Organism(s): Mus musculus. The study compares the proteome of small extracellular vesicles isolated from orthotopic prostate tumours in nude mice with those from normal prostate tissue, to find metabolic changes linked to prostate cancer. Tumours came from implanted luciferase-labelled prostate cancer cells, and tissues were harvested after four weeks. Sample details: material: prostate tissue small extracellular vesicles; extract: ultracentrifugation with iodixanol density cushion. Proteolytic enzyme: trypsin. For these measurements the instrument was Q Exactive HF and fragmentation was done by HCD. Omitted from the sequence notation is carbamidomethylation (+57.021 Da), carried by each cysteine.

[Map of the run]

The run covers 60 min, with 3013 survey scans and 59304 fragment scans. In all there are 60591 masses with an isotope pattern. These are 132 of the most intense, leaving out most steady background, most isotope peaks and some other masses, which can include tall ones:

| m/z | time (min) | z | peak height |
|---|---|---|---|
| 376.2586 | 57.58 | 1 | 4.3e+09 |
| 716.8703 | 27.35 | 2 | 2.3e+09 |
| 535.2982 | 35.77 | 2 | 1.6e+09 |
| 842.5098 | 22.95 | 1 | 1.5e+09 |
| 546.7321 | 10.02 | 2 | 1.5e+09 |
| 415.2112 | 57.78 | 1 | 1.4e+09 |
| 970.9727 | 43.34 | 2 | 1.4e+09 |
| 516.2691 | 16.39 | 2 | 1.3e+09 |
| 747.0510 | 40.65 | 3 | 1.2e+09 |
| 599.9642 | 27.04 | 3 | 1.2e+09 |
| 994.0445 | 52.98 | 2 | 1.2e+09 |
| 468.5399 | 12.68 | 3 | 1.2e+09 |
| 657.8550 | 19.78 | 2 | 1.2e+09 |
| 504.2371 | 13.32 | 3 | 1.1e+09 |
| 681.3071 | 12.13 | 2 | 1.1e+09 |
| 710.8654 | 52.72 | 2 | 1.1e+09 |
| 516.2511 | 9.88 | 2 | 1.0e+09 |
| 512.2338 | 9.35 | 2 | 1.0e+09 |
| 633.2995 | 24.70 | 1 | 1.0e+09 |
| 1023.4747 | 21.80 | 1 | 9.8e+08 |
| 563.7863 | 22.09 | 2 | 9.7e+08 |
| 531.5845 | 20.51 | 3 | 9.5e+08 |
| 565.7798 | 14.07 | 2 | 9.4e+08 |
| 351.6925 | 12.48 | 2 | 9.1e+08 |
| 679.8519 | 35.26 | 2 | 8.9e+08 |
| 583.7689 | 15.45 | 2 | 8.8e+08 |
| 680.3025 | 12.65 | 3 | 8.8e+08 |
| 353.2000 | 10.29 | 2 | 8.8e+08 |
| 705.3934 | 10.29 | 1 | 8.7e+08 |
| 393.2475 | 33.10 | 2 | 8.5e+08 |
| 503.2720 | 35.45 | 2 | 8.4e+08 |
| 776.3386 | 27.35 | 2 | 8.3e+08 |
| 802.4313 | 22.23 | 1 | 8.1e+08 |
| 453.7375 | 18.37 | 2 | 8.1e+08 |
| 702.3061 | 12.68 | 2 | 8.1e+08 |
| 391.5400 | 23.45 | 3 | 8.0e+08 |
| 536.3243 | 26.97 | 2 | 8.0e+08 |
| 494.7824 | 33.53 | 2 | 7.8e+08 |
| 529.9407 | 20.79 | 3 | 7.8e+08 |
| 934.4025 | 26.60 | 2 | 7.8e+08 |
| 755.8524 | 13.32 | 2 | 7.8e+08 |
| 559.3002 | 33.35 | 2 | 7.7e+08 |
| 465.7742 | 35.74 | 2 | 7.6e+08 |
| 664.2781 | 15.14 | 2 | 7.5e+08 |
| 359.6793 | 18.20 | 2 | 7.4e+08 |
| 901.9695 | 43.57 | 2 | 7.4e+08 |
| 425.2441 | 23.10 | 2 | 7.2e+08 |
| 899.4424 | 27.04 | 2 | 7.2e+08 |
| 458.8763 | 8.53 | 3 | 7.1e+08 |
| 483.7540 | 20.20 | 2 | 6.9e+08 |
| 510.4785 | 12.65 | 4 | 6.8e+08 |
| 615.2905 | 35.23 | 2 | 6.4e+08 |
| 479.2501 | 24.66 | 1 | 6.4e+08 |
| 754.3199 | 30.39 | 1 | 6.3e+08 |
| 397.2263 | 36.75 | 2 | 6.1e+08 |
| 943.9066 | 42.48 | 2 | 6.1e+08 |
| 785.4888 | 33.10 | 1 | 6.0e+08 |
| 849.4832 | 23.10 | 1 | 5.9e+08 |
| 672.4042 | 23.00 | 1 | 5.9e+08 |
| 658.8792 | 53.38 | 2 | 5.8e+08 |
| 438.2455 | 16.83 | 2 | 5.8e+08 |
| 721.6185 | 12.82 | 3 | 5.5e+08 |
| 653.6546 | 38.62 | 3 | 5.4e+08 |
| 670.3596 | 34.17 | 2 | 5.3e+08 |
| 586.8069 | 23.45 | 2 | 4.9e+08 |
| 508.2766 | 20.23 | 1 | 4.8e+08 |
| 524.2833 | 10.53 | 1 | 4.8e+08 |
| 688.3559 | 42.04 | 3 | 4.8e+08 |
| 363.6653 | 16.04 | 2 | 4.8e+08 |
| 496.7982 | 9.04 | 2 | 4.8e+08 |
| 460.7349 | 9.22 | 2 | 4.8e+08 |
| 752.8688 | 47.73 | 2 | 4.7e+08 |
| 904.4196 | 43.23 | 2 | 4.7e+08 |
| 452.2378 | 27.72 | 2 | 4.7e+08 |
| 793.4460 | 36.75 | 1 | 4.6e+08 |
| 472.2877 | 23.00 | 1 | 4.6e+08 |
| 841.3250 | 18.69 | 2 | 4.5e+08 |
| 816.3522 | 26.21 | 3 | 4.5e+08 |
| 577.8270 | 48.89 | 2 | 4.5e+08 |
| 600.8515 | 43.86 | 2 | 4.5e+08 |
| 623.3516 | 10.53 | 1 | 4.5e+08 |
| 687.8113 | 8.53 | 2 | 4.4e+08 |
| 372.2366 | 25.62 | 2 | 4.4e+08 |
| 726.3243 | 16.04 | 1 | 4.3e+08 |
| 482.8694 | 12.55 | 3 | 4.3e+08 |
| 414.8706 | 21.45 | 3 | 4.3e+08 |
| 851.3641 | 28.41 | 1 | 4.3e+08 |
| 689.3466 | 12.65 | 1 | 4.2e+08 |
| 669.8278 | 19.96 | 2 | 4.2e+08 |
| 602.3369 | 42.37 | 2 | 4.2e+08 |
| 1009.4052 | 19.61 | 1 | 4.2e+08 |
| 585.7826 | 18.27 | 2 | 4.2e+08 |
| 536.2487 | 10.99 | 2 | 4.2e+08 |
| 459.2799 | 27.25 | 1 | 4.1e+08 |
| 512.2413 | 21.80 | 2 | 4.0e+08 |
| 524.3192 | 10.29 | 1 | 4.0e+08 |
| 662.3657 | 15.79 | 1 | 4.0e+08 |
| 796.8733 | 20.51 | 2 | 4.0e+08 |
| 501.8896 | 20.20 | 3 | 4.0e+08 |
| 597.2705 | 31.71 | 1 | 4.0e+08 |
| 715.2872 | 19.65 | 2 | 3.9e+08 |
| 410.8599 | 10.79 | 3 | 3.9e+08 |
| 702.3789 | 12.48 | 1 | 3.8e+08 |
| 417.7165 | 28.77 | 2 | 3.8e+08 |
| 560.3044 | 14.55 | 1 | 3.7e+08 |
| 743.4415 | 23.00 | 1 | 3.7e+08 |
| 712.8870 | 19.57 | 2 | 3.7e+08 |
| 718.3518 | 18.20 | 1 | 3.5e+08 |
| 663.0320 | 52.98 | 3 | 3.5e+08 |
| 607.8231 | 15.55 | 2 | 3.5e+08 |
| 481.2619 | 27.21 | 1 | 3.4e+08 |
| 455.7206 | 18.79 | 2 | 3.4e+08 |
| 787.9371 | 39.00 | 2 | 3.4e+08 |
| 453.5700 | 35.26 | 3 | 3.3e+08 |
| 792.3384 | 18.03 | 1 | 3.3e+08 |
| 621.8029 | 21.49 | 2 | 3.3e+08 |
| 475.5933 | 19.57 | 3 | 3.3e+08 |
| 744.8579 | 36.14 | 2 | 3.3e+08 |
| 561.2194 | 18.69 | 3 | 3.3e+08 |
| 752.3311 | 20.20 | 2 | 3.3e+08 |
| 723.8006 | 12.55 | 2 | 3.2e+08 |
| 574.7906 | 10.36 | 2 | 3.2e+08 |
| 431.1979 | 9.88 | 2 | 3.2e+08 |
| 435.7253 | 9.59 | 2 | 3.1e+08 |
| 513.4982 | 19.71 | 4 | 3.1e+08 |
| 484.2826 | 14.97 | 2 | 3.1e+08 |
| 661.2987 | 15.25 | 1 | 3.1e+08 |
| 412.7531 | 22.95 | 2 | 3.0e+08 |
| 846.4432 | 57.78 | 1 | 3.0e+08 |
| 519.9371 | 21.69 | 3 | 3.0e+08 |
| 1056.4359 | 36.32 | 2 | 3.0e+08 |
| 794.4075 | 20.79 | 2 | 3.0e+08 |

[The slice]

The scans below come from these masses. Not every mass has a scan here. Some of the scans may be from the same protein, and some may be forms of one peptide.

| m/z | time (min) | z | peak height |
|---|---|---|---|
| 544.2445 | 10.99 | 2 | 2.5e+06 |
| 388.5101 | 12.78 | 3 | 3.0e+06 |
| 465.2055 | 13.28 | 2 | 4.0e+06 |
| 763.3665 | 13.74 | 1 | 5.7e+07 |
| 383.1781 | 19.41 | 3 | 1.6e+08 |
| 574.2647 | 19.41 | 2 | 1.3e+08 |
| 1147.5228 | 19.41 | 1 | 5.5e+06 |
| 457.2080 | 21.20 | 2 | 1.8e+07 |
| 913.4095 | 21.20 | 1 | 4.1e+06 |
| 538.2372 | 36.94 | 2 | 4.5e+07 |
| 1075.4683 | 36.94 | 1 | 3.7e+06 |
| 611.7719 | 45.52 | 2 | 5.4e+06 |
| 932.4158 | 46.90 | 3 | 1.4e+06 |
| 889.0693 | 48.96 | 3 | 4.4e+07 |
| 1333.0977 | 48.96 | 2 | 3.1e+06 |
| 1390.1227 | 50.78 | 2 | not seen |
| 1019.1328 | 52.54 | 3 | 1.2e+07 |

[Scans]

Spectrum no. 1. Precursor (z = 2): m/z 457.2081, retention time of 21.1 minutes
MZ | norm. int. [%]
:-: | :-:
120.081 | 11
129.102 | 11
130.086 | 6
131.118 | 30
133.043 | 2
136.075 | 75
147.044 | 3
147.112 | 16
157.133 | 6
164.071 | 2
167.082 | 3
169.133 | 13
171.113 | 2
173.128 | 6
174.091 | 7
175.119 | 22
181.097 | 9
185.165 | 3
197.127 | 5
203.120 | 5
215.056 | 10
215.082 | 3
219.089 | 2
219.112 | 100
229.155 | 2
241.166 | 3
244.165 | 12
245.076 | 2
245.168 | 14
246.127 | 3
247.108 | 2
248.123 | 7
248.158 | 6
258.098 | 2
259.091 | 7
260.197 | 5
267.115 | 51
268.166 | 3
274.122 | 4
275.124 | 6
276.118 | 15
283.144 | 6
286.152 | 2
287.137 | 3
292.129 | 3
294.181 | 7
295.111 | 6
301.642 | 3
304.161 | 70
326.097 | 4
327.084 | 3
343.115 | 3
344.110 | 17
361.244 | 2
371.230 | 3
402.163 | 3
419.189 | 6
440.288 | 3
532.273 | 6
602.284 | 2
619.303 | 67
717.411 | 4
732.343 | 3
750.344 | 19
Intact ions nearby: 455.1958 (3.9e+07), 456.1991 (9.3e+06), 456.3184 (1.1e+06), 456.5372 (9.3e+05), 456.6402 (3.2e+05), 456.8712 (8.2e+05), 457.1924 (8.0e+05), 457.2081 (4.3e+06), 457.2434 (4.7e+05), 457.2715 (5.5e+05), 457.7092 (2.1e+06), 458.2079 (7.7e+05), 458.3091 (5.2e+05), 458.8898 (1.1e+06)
What it could be:
1. YMSLDER, 99%
Labelled peaks: 136.075 is immonium Y; 175.119 is y1; 245.076 is int. DE; 267.115 is a2; 286.152 is y2-H2O; 287.137 is y2-NH3; 295.111 is b2; 301.642 is y5-NH3++; 304.161 is y2; 402.163 is y3-NH3; 419.189 is y3; 532.273 is y4; 619.303 is y5; 750.344 is y6

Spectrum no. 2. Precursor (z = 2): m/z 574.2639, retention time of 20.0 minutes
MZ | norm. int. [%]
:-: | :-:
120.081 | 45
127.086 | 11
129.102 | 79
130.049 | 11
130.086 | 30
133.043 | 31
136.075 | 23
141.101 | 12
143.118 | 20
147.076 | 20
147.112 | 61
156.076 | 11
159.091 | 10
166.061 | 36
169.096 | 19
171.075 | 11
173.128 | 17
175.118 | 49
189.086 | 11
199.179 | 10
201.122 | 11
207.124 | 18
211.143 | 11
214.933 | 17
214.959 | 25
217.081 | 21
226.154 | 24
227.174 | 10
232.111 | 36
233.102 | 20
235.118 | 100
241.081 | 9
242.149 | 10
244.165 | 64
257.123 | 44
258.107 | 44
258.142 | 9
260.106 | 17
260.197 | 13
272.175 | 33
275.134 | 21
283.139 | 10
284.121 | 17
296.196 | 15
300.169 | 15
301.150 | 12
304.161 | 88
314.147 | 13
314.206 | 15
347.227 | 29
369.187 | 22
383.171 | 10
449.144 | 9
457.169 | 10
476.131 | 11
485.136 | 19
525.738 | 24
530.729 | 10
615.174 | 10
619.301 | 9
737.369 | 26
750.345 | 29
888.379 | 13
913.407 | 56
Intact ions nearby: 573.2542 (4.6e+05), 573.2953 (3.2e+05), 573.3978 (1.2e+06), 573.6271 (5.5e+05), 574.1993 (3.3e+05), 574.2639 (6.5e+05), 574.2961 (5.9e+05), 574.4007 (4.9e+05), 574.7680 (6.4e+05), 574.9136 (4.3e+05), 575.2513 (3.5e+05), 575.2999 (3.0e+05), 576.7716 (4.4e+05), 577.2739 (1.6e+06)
Compared with scan 1, this peptide measures about 234.11 Da heavier. The peaks in common include scan 1's y1, y2, y5 and y6.
What it could be:
1. PHYMSLDER, 99%
Labelled peaks: 136.075 is immonium Y; 175.118 is y1; 207.124 is a2; 235.118 is b2; 301.150 is y5-H2O++; 304.161 is y2; 525.738 is y8++; 619.301 is y5; 750.345 is y6; 913.407 is y7

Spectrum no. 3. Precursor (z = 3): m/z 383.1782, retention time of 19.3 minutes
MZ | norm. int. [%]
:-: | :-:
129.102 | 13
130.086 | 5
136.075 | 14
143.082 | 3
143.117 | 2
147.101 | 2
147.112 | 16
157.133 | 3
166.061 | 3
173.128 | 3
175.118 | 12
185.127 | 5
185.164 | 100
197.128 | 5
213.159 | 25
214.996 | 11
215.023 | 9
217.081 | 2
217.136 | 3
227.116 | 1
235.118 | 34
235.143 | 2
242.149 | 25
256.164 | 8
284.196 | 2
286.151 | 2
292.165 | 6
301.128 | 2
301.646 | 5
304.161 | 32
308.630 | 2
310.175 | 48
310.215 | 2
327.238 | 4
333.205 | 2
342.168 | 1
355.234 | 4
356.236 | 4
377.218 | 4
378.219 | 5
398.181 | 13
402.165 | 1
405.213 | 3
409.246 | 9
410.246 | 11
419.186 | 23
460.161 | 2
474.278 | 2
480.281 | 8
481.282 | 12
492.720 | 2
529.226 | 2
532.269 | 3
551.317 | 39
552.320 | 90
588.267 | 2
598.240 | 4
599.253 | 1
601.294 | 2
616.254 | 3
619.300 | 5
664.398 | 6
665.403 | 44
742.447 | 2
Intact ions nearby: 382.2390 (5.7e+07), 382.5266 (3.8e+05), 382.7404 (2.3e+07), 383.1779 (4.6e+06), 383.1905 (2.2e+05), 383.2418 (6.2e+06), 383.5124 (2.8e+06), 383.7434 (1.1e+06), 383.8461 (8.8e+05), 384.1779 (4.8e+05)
The same neutral mass as scan 2, in a different charge state. Recurring here: scan 2's b2, y1, y2 and y5.
What it could be:
1. PHYMSLDER, 99%
Labelled peaks: 136.075 is immonium Y; 175.118 is y1; 235.118 is b2; 286.151 is y2-H2O; 301.646 is y5-NH3++; 304.161 is y2; 308.630 is b5++; 398.181 is b3; 402.165 is y3-NH3; 419.186 is y3; 529.226 is b4; 532.269 is y4; 598.240 is b5-H2O; 601.294 is y5-H2O; 616.254 is b5; 619.300 is y5

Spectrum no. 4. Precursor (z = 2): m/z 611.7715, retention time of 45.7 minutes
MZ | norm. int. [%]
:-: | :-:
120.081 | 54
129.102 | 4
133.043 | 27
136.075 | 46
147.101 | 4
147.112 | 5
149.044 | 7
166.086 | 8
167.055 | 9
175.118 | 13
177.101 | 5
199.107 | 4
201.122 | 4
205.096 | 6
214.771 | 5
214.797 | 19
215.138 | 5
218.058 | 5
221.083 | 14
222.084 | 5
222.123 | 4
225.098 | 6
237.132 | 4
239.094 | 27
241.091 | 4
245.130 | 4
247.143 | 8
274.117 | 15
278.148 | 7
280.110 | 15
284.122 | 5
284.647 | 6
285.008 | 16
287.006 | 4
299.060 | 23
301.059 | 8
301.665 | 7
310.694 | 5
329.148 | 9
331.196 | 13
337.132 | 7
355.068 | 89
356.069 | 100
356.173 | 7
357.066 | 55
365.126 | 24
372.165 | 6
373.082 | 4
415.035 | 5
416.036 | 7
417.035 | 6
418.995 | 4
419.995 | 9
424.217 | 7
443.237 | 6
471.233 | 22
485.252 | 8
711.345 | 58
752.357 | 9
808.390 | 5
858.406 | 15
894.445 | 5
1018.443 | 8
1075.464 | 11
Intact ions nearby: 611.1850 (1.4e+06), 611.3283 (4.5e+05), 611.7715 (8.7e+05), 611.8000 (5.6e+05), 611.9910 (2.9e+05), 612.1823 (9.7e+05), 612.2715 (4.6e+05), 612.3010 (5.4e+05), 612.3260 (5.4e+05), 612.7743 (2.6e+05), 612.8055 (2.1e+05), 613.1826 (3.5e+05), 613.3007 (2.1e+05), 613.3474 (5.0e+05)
What it could be:
1. FGCFPEYFR, 99%
Labelled peaks: 120.081 is immonium F; 133.043 is immonium C(cam); 136.075 is immonium Y; 175.118 is y1; 177.101 is a2; 205.096 is b2; 337.132 is a3; 356.173 is y5++; 365.126 is b3; 485.252 is y3; 711.345 is y5; 858.406 is y6; 1018.443 is y7; 1075.464 is y8

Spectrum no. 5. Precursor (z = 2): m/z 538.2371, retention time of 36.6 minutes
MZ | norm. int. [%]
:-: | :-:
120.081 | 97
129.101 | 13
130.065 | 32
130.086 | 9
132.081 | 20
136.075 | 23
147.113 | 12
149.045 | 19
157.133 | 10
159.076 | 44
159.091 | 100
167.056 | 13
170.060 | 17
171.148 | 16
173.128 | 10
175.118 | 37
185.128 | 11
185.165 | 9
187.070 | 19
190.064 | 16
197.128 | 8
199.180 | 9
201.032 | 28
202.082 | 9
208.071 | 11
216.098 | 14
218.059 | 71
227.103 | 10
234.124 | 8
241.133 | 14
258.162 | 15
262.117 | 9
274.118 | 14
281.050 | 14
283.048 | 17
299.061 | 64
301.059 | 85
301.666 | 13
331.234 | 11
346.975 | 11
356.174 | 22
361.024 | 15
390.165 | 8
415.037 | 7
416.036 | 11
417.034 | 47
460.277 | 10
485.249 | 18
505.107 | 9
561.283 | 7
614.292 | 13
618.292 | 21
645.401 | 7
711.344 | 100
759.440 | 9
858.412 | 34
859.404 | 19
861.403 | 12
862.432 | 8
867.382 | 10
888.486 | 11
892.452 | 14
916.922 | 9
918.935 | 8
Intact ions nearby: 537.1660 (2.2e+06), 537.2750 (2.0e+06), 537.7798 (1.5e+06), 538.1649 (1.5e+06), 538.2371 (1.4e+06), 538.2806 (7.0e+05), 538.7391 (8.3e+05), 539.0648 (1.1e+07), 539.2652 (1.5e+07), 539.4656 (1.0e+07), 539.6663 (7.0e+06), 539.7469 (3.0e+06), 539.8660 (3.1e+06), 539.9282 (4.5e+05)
Relative to scan 4, this peptide measures about 147.07 Da lighter. Shared peaks include scan 4's y1, y3, y5, y5++ and y6. Shifted by that mass: scan 4's b3 to 218.059 (b2 here).
What it could be:
1. GCFPEYFR, 99%
Labelled peaks: 120.081 is immonium F; 136.075 is immonium Y; 175.118 is y1; 190.064 is a2; 218.059 is b2; 356.174 is y5++; 390.165 is int. PEY; 485.249 is y3; 614.292 is y4; 711.344 is y5; 858.412 is y6

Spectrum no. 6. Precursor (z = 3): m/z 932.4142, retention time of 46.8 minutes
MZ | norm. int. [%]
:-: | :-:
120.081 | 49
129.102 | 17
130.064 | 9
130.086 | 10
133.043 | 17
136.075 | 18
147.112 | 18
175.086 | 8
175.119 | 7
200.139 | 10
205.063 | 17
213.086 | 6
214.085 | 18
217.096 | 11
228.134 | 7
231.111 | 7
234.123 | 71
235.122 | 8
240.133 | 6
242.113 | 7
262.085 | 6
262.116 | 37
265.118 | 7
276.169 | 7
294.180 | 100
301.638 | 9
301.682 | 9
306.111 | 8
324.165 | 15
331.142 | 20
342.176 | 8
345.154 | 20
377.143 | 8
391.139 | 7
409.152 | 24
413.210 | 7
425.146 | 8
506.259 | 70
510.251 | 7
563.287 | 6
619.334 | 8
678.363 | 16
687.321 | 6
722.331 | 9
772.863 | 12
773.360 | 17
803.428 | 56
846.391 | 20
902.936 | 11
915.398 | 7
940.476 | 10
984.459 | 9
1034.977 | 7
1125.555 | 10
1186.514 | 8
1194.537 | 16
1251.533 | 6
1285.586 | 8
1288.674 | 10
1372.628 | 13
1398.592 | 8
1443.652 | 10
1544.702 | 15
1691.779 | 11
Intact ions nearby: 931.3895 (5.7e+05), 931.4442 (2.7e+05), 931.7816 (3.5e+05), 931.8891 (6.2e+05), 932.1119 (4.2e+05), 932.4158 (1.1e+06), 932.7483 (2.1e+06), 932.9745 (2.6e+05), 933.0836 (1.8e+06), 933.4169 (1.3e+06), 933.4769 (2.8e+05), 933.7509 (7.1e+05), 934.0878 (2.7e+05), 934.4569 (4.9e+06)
What it could be:
1. NFM(+15.99)GTCTYLFTASCGQHPSLPDFK, 99%
Labelled peaks: 120.081 is immonium F; 129.102 is y1-H2O; 130.086 is y1-NH3; 133.043 is immonium C(cam); 136.075 is immonium Y; 147.112 is y1; 205.063 is int. M(+15.99)G; 213.086 is int. PD; 234.123 is a2; 262.085 is int. TC; 262.116 is b2; 265.118 is int. TY; 276.169 is y2-H2O; 294.180 is y2; 306.111 is int. M(+15.99)GT; 345.154 is b3-CH4SO; 391.139 is b3-H2O; 409.152 is b3; 425.146 is int. CTY; 506.259 is y4; 510.251 is int. PSLPD; 563.287 is y10++; 619.334 is y5; 722.331 is y13++; 772.863 is y14++; 773.360 is y14++ isotope; 803.428 is y7; 846.391 is y15++; 902.936 is y16++; 940.476 is y8; 984.459 is y17++; 1034.977 is y18++; 1125.555 is y10; 1251.533 is b10; 1285.586 is y11; 1372.628 is y12; 1443.652 is y13; 1544.702 is y14; 1691.779 is y15

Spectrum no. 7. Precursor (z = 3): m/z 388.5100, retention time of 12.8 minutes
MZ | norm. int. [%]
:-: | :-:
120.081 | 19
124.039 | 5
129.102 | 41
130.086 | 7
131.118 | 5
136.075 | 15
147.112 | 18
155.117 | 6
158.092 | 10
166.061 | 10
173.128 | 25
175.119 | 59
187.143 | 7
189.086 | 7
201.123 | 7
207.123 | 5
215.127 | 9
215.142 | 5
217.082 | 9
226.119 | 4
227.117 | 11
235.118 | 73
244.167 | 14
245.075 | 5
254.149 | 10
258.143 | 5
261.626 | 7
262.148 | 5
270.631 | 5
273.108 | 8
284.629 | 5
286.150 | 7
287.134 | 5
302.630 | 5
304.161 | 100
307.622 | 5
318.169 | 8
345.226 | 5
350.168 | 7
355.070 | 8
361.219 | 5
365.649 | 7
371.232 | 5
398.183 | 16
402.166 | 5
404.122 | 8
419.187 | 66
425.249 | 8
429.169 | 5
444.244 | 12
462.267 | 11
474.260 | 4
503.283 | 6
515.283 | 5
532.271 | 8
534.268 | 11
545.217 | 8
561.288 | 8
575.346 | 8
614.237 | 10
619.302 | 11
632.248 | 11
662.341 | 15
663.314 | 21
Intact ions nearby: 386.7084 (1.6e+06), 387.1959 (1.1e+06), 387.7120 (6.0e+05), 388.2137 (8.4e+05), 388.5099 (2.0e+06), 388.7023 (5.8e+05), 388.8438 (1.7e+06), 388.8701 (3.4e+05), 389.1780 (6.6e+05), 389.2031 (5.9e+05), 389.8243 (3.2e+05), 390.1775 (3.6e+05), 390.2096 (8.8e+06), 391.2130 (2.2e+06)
Against scan 2, the neutral mass is about 15.99 Da heavier. The peaks in common include that scan's b2, y1, y2 and y5.
What it could be:
1. PHYM(+15.99)SLDER, 99%
Labelled peaks: 136.075 is immonium Y; 158.092 is y1-NH3; 173.128 is int. SL-CO; 175.119 is y1; 201.123 is int. SL; 207.123 is a2; 217.082 is int. DE-CO; 235.118 is b2; 245.075 is int. DE; 286.150 is y2-H2O; 287.134 is y2-NH3; 304.161 is y2; 307.622 is b5-H2O++; 398.183 is b3; 419.187 is y3; 532.271 is y4; 545.217 is b4; 614.237 is b5-H2O; 619.302 is y5; 632.248 is b5

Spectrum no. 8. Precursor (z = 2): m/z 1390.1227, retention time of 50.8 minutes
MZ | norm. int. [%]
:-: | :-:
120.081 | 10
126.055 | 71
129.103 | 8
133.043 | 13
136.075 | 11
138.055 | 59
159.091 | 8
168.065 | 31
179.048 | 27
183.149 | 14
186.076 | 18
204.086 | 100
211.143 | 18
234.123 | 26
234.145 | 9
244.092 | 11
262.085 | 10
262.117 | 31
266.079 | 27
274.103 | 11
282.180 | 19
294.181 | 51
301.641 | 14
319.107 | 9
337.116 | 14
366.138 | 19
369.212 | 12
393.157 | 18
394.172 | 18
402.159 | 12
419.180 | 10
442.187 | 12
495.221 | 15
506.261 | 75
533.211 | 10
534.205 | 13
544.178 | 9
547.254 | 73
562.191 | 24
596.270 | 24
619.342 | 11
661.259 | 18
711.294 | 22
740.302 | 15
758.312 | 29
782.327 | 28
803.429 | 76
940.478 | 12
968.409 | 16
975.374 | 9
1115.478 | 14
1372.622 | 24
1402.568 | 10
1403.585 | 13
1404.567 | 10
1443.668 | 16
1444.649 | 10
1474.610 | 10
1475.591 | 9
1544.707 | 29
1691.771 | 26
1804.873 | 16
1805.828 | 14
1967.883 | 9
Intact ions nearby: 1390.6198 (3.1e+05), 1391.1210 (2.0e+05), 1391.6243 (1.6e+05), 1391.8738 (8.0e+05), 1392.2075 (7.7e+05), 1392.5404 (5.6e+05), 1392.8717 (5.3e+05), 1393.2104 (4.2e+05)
Relative to scan 6, this peptide measures about 15.99 Da lighter. Shared peaks include that scan's y4, y5, y7, y8, y12, y13, y14 and y15. Shifted by that mass: scan 6's b3 to 393.157.
What it could be:
1. NFMGTCTYLFTASCGQHPSLPDFK, 99%
Labelled peaks: 120.081 is immonium F; 129.103 is y1-H2O; 133.043 is immonium C(cam); 136.075 is immonium Y; 234.123 is a2; 262.117 is b2; 294.181 is y2; 319.107 is int. GTC; 393.157 is b3; 506.261 is y4; 533.211 is b5-H2O; 534.205 is b5-NH3; 619.342 is y5; 803.429 is y7; 940.478 is y8; 975.374 is b8; 1372.622 is y12; 1443.668 is y13; 1544.707 is y14; 1691.771 is y15; 1804.873 is y16

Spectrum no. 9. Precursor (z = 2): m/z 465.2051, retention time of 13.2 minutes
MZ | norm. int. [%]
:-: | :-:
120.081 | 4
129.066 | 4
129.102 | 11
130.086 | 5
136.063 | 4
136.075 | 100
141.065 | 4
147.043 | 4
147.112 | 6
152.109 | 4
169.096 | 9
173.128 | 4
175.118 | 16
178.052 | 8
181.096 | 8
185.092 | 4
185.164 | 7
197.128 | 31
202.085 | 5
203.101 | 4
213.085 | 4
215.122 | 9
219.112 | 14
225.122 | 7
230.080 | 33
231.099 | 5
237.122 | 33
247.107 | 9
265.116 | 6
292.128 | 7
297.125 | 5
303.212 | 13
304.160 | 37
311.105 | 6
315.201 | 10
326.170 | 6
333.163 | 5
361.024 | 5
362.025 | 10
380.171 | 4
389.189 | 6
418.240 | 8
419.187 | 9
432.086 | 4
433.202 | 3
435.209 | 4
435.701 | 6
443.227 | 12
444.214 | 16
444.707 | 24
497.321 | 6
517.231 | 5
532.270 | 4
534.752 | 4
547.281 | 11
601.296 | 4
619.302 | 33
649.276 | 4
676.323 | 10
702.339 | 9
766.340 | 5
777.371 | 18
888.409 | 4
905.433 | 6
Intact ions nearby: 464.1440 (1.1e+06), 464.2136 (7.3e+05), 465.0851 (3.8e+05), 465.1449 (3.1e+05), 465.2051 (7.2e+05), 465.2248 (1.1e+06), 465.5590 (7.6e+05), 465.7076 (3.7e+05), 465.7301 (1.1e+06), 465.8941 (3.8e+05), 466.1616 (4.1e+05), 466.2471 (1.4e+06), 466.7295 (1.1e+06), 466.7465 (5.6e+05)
Against scan 1, this peptide measures about 15.99 Da heavier. Recurring here: that scan's y1, y2, y3, y4 and y5. Moved by the same mass: that scan's b2 to 311.105, y6 to 766.340.
What it could be:
1. YM(+15.99)SLDER, 99%
Labelled peaks: 136.075 is immonium Y; 175.118 is y1; 247.107 is b2-CH4SO; 304.160 is y2; 311.105 is b2; 419.187 is y3; 433.202 is prec-CH4SO++; 532.270 is y4; 601.296 is y5-H2O; 619.302 is y5; 702.339 is y6-CH4SO; 766.340 is y6

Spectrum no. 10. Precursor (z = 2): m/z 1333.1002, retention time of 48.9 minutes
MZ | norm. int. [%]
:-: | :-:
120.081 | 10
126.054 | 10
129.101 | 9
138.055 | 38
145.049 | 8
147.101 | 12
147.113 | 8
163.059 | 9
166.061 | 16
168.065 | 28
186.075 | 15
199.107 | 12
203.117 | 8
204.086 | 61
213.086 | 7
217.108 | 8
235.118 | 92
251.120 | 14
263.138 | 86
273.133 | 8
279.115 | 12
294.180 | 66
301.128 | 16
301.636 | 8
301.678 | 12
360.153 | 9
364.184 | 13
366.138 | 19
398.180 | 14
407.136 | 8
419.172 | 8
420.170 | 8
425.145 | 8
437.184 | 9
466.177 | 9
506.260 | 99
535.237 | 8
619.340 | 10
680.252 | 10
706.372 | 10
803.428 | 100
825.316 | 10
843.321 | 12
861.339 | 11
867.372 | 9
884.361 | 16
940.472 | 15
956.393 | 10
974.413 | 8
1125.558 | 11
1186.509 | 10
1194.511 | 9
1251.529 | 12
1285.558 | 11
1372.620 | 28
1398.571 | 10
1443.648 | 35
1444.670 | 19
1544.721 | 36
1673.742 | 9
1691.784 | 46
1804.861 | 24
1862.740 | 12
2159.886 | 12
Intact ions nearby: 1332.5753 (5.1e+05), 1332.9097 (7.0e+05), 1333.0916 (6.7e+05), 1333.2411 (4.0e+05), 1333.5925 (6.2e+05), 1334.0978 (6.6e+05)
Compared with scan 8, this peptide measures about 114.04 Da lighter. The peaks in common include that scan's y5, y7, y8, y12, y13, y14, y15 and y16. Shifted by that mass: scan 8's b3 to 279.115 (b2 here), b8 to 861.339 (b7 here).
What it could be:
1. FMGTCTYLFTASCGQHPSLPDFK, 99%
Labelled peaks: 120.081 is immonium F; 129.101 is y1-H2O; 147.113 is y1; 213.086 is int. PD; 235.118 is int. HP; 251.120 is a2; 279.115 is b2; 294.180 is y2; 360.153 is int. PDF; 407.136 is int. CTY-H2O; 419.172 is b4-H2O; 425.145 is int. CTY; 437.184 is b4; 506.260 is y4; 619.340 is y5; 680.252 is b6-H2O; 706.372 is y6; 803.428 is y7; 843.321 is b7-H2O; 861.339 is b7; 940.472 is y8; 956.393 is b8-H2O; 974.413 is b8; 1125.558 is y10; 1186.509 is b21++; 1251.529 is b22-NH3++; 1372.620 is y12; 1443.648 is y13; 1544.721 is y14; 1673.742 is y15-H2O; 1691.784 is y15; 1804.861 is y16; 1862.740 is b16

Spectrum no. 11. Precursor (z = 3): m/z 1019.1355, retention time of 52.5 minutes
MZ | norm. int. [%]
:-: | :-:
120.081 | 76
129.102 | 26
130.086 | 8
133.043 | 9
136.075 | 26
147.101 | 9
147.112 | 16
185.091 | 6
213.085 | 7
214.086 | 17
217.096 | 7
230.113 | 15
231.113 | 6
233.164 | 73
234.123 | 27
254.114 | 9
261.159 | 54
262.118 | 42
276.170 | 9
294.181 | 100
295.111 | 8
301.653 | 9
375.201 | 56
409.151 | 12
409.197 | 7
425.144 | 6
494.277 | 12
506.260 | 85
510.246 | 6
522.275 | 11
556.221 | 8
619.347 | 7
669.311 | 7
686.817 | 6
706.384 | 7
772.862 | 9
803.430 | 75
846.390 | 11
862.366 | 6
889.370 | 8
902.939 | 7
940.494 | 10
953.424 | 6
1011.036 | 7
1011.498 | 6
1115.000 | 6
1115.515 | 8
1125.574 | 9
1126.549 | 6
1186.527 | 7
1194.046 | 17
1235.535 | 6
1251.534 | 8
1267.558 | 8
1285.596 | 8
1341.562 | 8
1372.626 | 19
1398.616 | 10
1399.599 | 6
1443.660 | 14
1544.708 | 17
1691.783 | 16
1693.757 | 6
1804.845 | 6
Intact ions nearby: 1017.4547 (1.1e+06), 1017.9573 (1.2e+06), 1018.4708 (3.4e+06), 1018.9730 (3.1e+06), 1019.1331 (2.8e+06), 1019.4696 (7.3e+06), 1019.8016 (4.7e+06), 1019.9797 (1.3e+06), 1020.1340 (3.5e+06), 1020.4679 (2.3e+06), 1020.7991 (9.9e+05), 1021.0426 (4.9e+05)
Against scan 6, the neutral mass is about 260.16 Da heavier. Shared peaks include scan 6's y11, y12, y13, y14, y14++, y15, y15++ and y16++. Moved by the same mass: that scan's b2 to 522.275 (b4 here), b3 to 669.311 (b5 here).
What it could be:
1. IFNFM(+15.99)GTCTYLFTASCGQHPSLPDFK, 99%
Labelled peaks: 120.081 is immonium F; 129.102 is y1-H2O; 130.086 is y1-NH3; 133.043 is immonium C(cam); 136.075 is immonium Y; 147.112 is y1; 185.091 is int. PS; 213.085 is int. PD; 233.164 is a2; 234.123 is int. FN-CO; 261.159 is b2; 262.118 is int. FN; 276.170 is y2-H2O; 294.181 is y2; 295.111 is int. FM(+15.99); 375.201 is b3; 409.151 is int. NFM(+15.99); 494.277 is a4; 506.260 is y4; 522.275 is b4; 556.221 is int. FNFM(+15.99); 619.347 is y5; 669.311 is b5; 686.817 is y12++; 706.384 is y6; 772.862 is y14++; 803.430 is y7; 846.390 is y15++; 902.939 is y16++; 940.494 is y8; 1115.000 is y19++; 1125.574 is y10; 1194.046 is y21++; 1251.534 is b10; 1267.558 is y22++; 1285.596 is y11; 1372.626 is y12; 1443.660 is y13; 1544.708 is y14; 1691.783 is y15; 1804.845 is y16

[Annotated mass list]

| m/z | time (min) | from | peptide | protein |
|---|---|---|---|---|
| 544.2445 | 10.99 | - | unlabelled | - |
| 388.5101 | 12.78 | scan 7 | PHYM(+15.99)SLDER | Fcgbpl1 |
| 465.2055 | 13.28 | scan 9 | YM(+15.99)SLDER | Fcgbpl1 |
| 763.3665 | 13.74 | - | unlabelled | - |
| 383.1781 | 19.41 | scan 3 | PHYMSLDER | Fcgbpl1 |
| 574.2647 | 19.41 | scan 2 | PHYMSLDER | Fcgbpl1 |
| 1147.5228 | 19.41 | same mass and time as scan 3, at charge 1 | PHYMSLDER | Fcgbpl1 |
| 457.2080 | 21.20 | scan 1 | YMSLDER | Fcgbpl1 |
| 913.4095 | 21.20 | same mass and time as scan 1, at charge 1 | YMSLDER | Fcgbpl1 |
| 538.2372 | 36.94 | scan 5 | GCFPEYFR | Fcgbpl1 |
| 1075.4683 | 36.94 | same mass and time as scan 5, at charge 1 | GCFPEYFR | Fcgbpl1 |
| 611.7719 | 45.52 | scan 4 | FGCFPEYFR | Fcgbpl1 |
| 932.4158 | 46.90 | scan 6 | NFM(+15.99)GTCTYLFTASCGQHPSLPDFK | Fcgbpl1 |
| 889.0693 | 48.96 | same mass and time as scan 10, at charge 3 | FMGTCTYLFTASCGQHPSLPDFK | Fcgbpl1 |
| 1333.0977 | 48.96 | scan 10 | FMGTCTYLFTASCGQHPSLPDFK | Fcgbpl1 |
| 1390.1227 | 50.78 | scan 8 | NFMGTCTYLFTASCGQHPSLPDFK | Fcgbpl1 |
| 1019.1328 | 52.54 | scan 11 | IFNFM(+15.99)GTCTYLFTASCGQHPSLPDFK | Fcgbpl1 |

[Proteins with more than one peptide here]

- Scans 1, 2, 3, 4, 5, 6, 7, 8, 9, 10 and 11: 7 peptides of Mucin-2 (Fcgbpl1, E9PVG8). These scans cover residues 438-446 and 454-488 of its 2581 residues.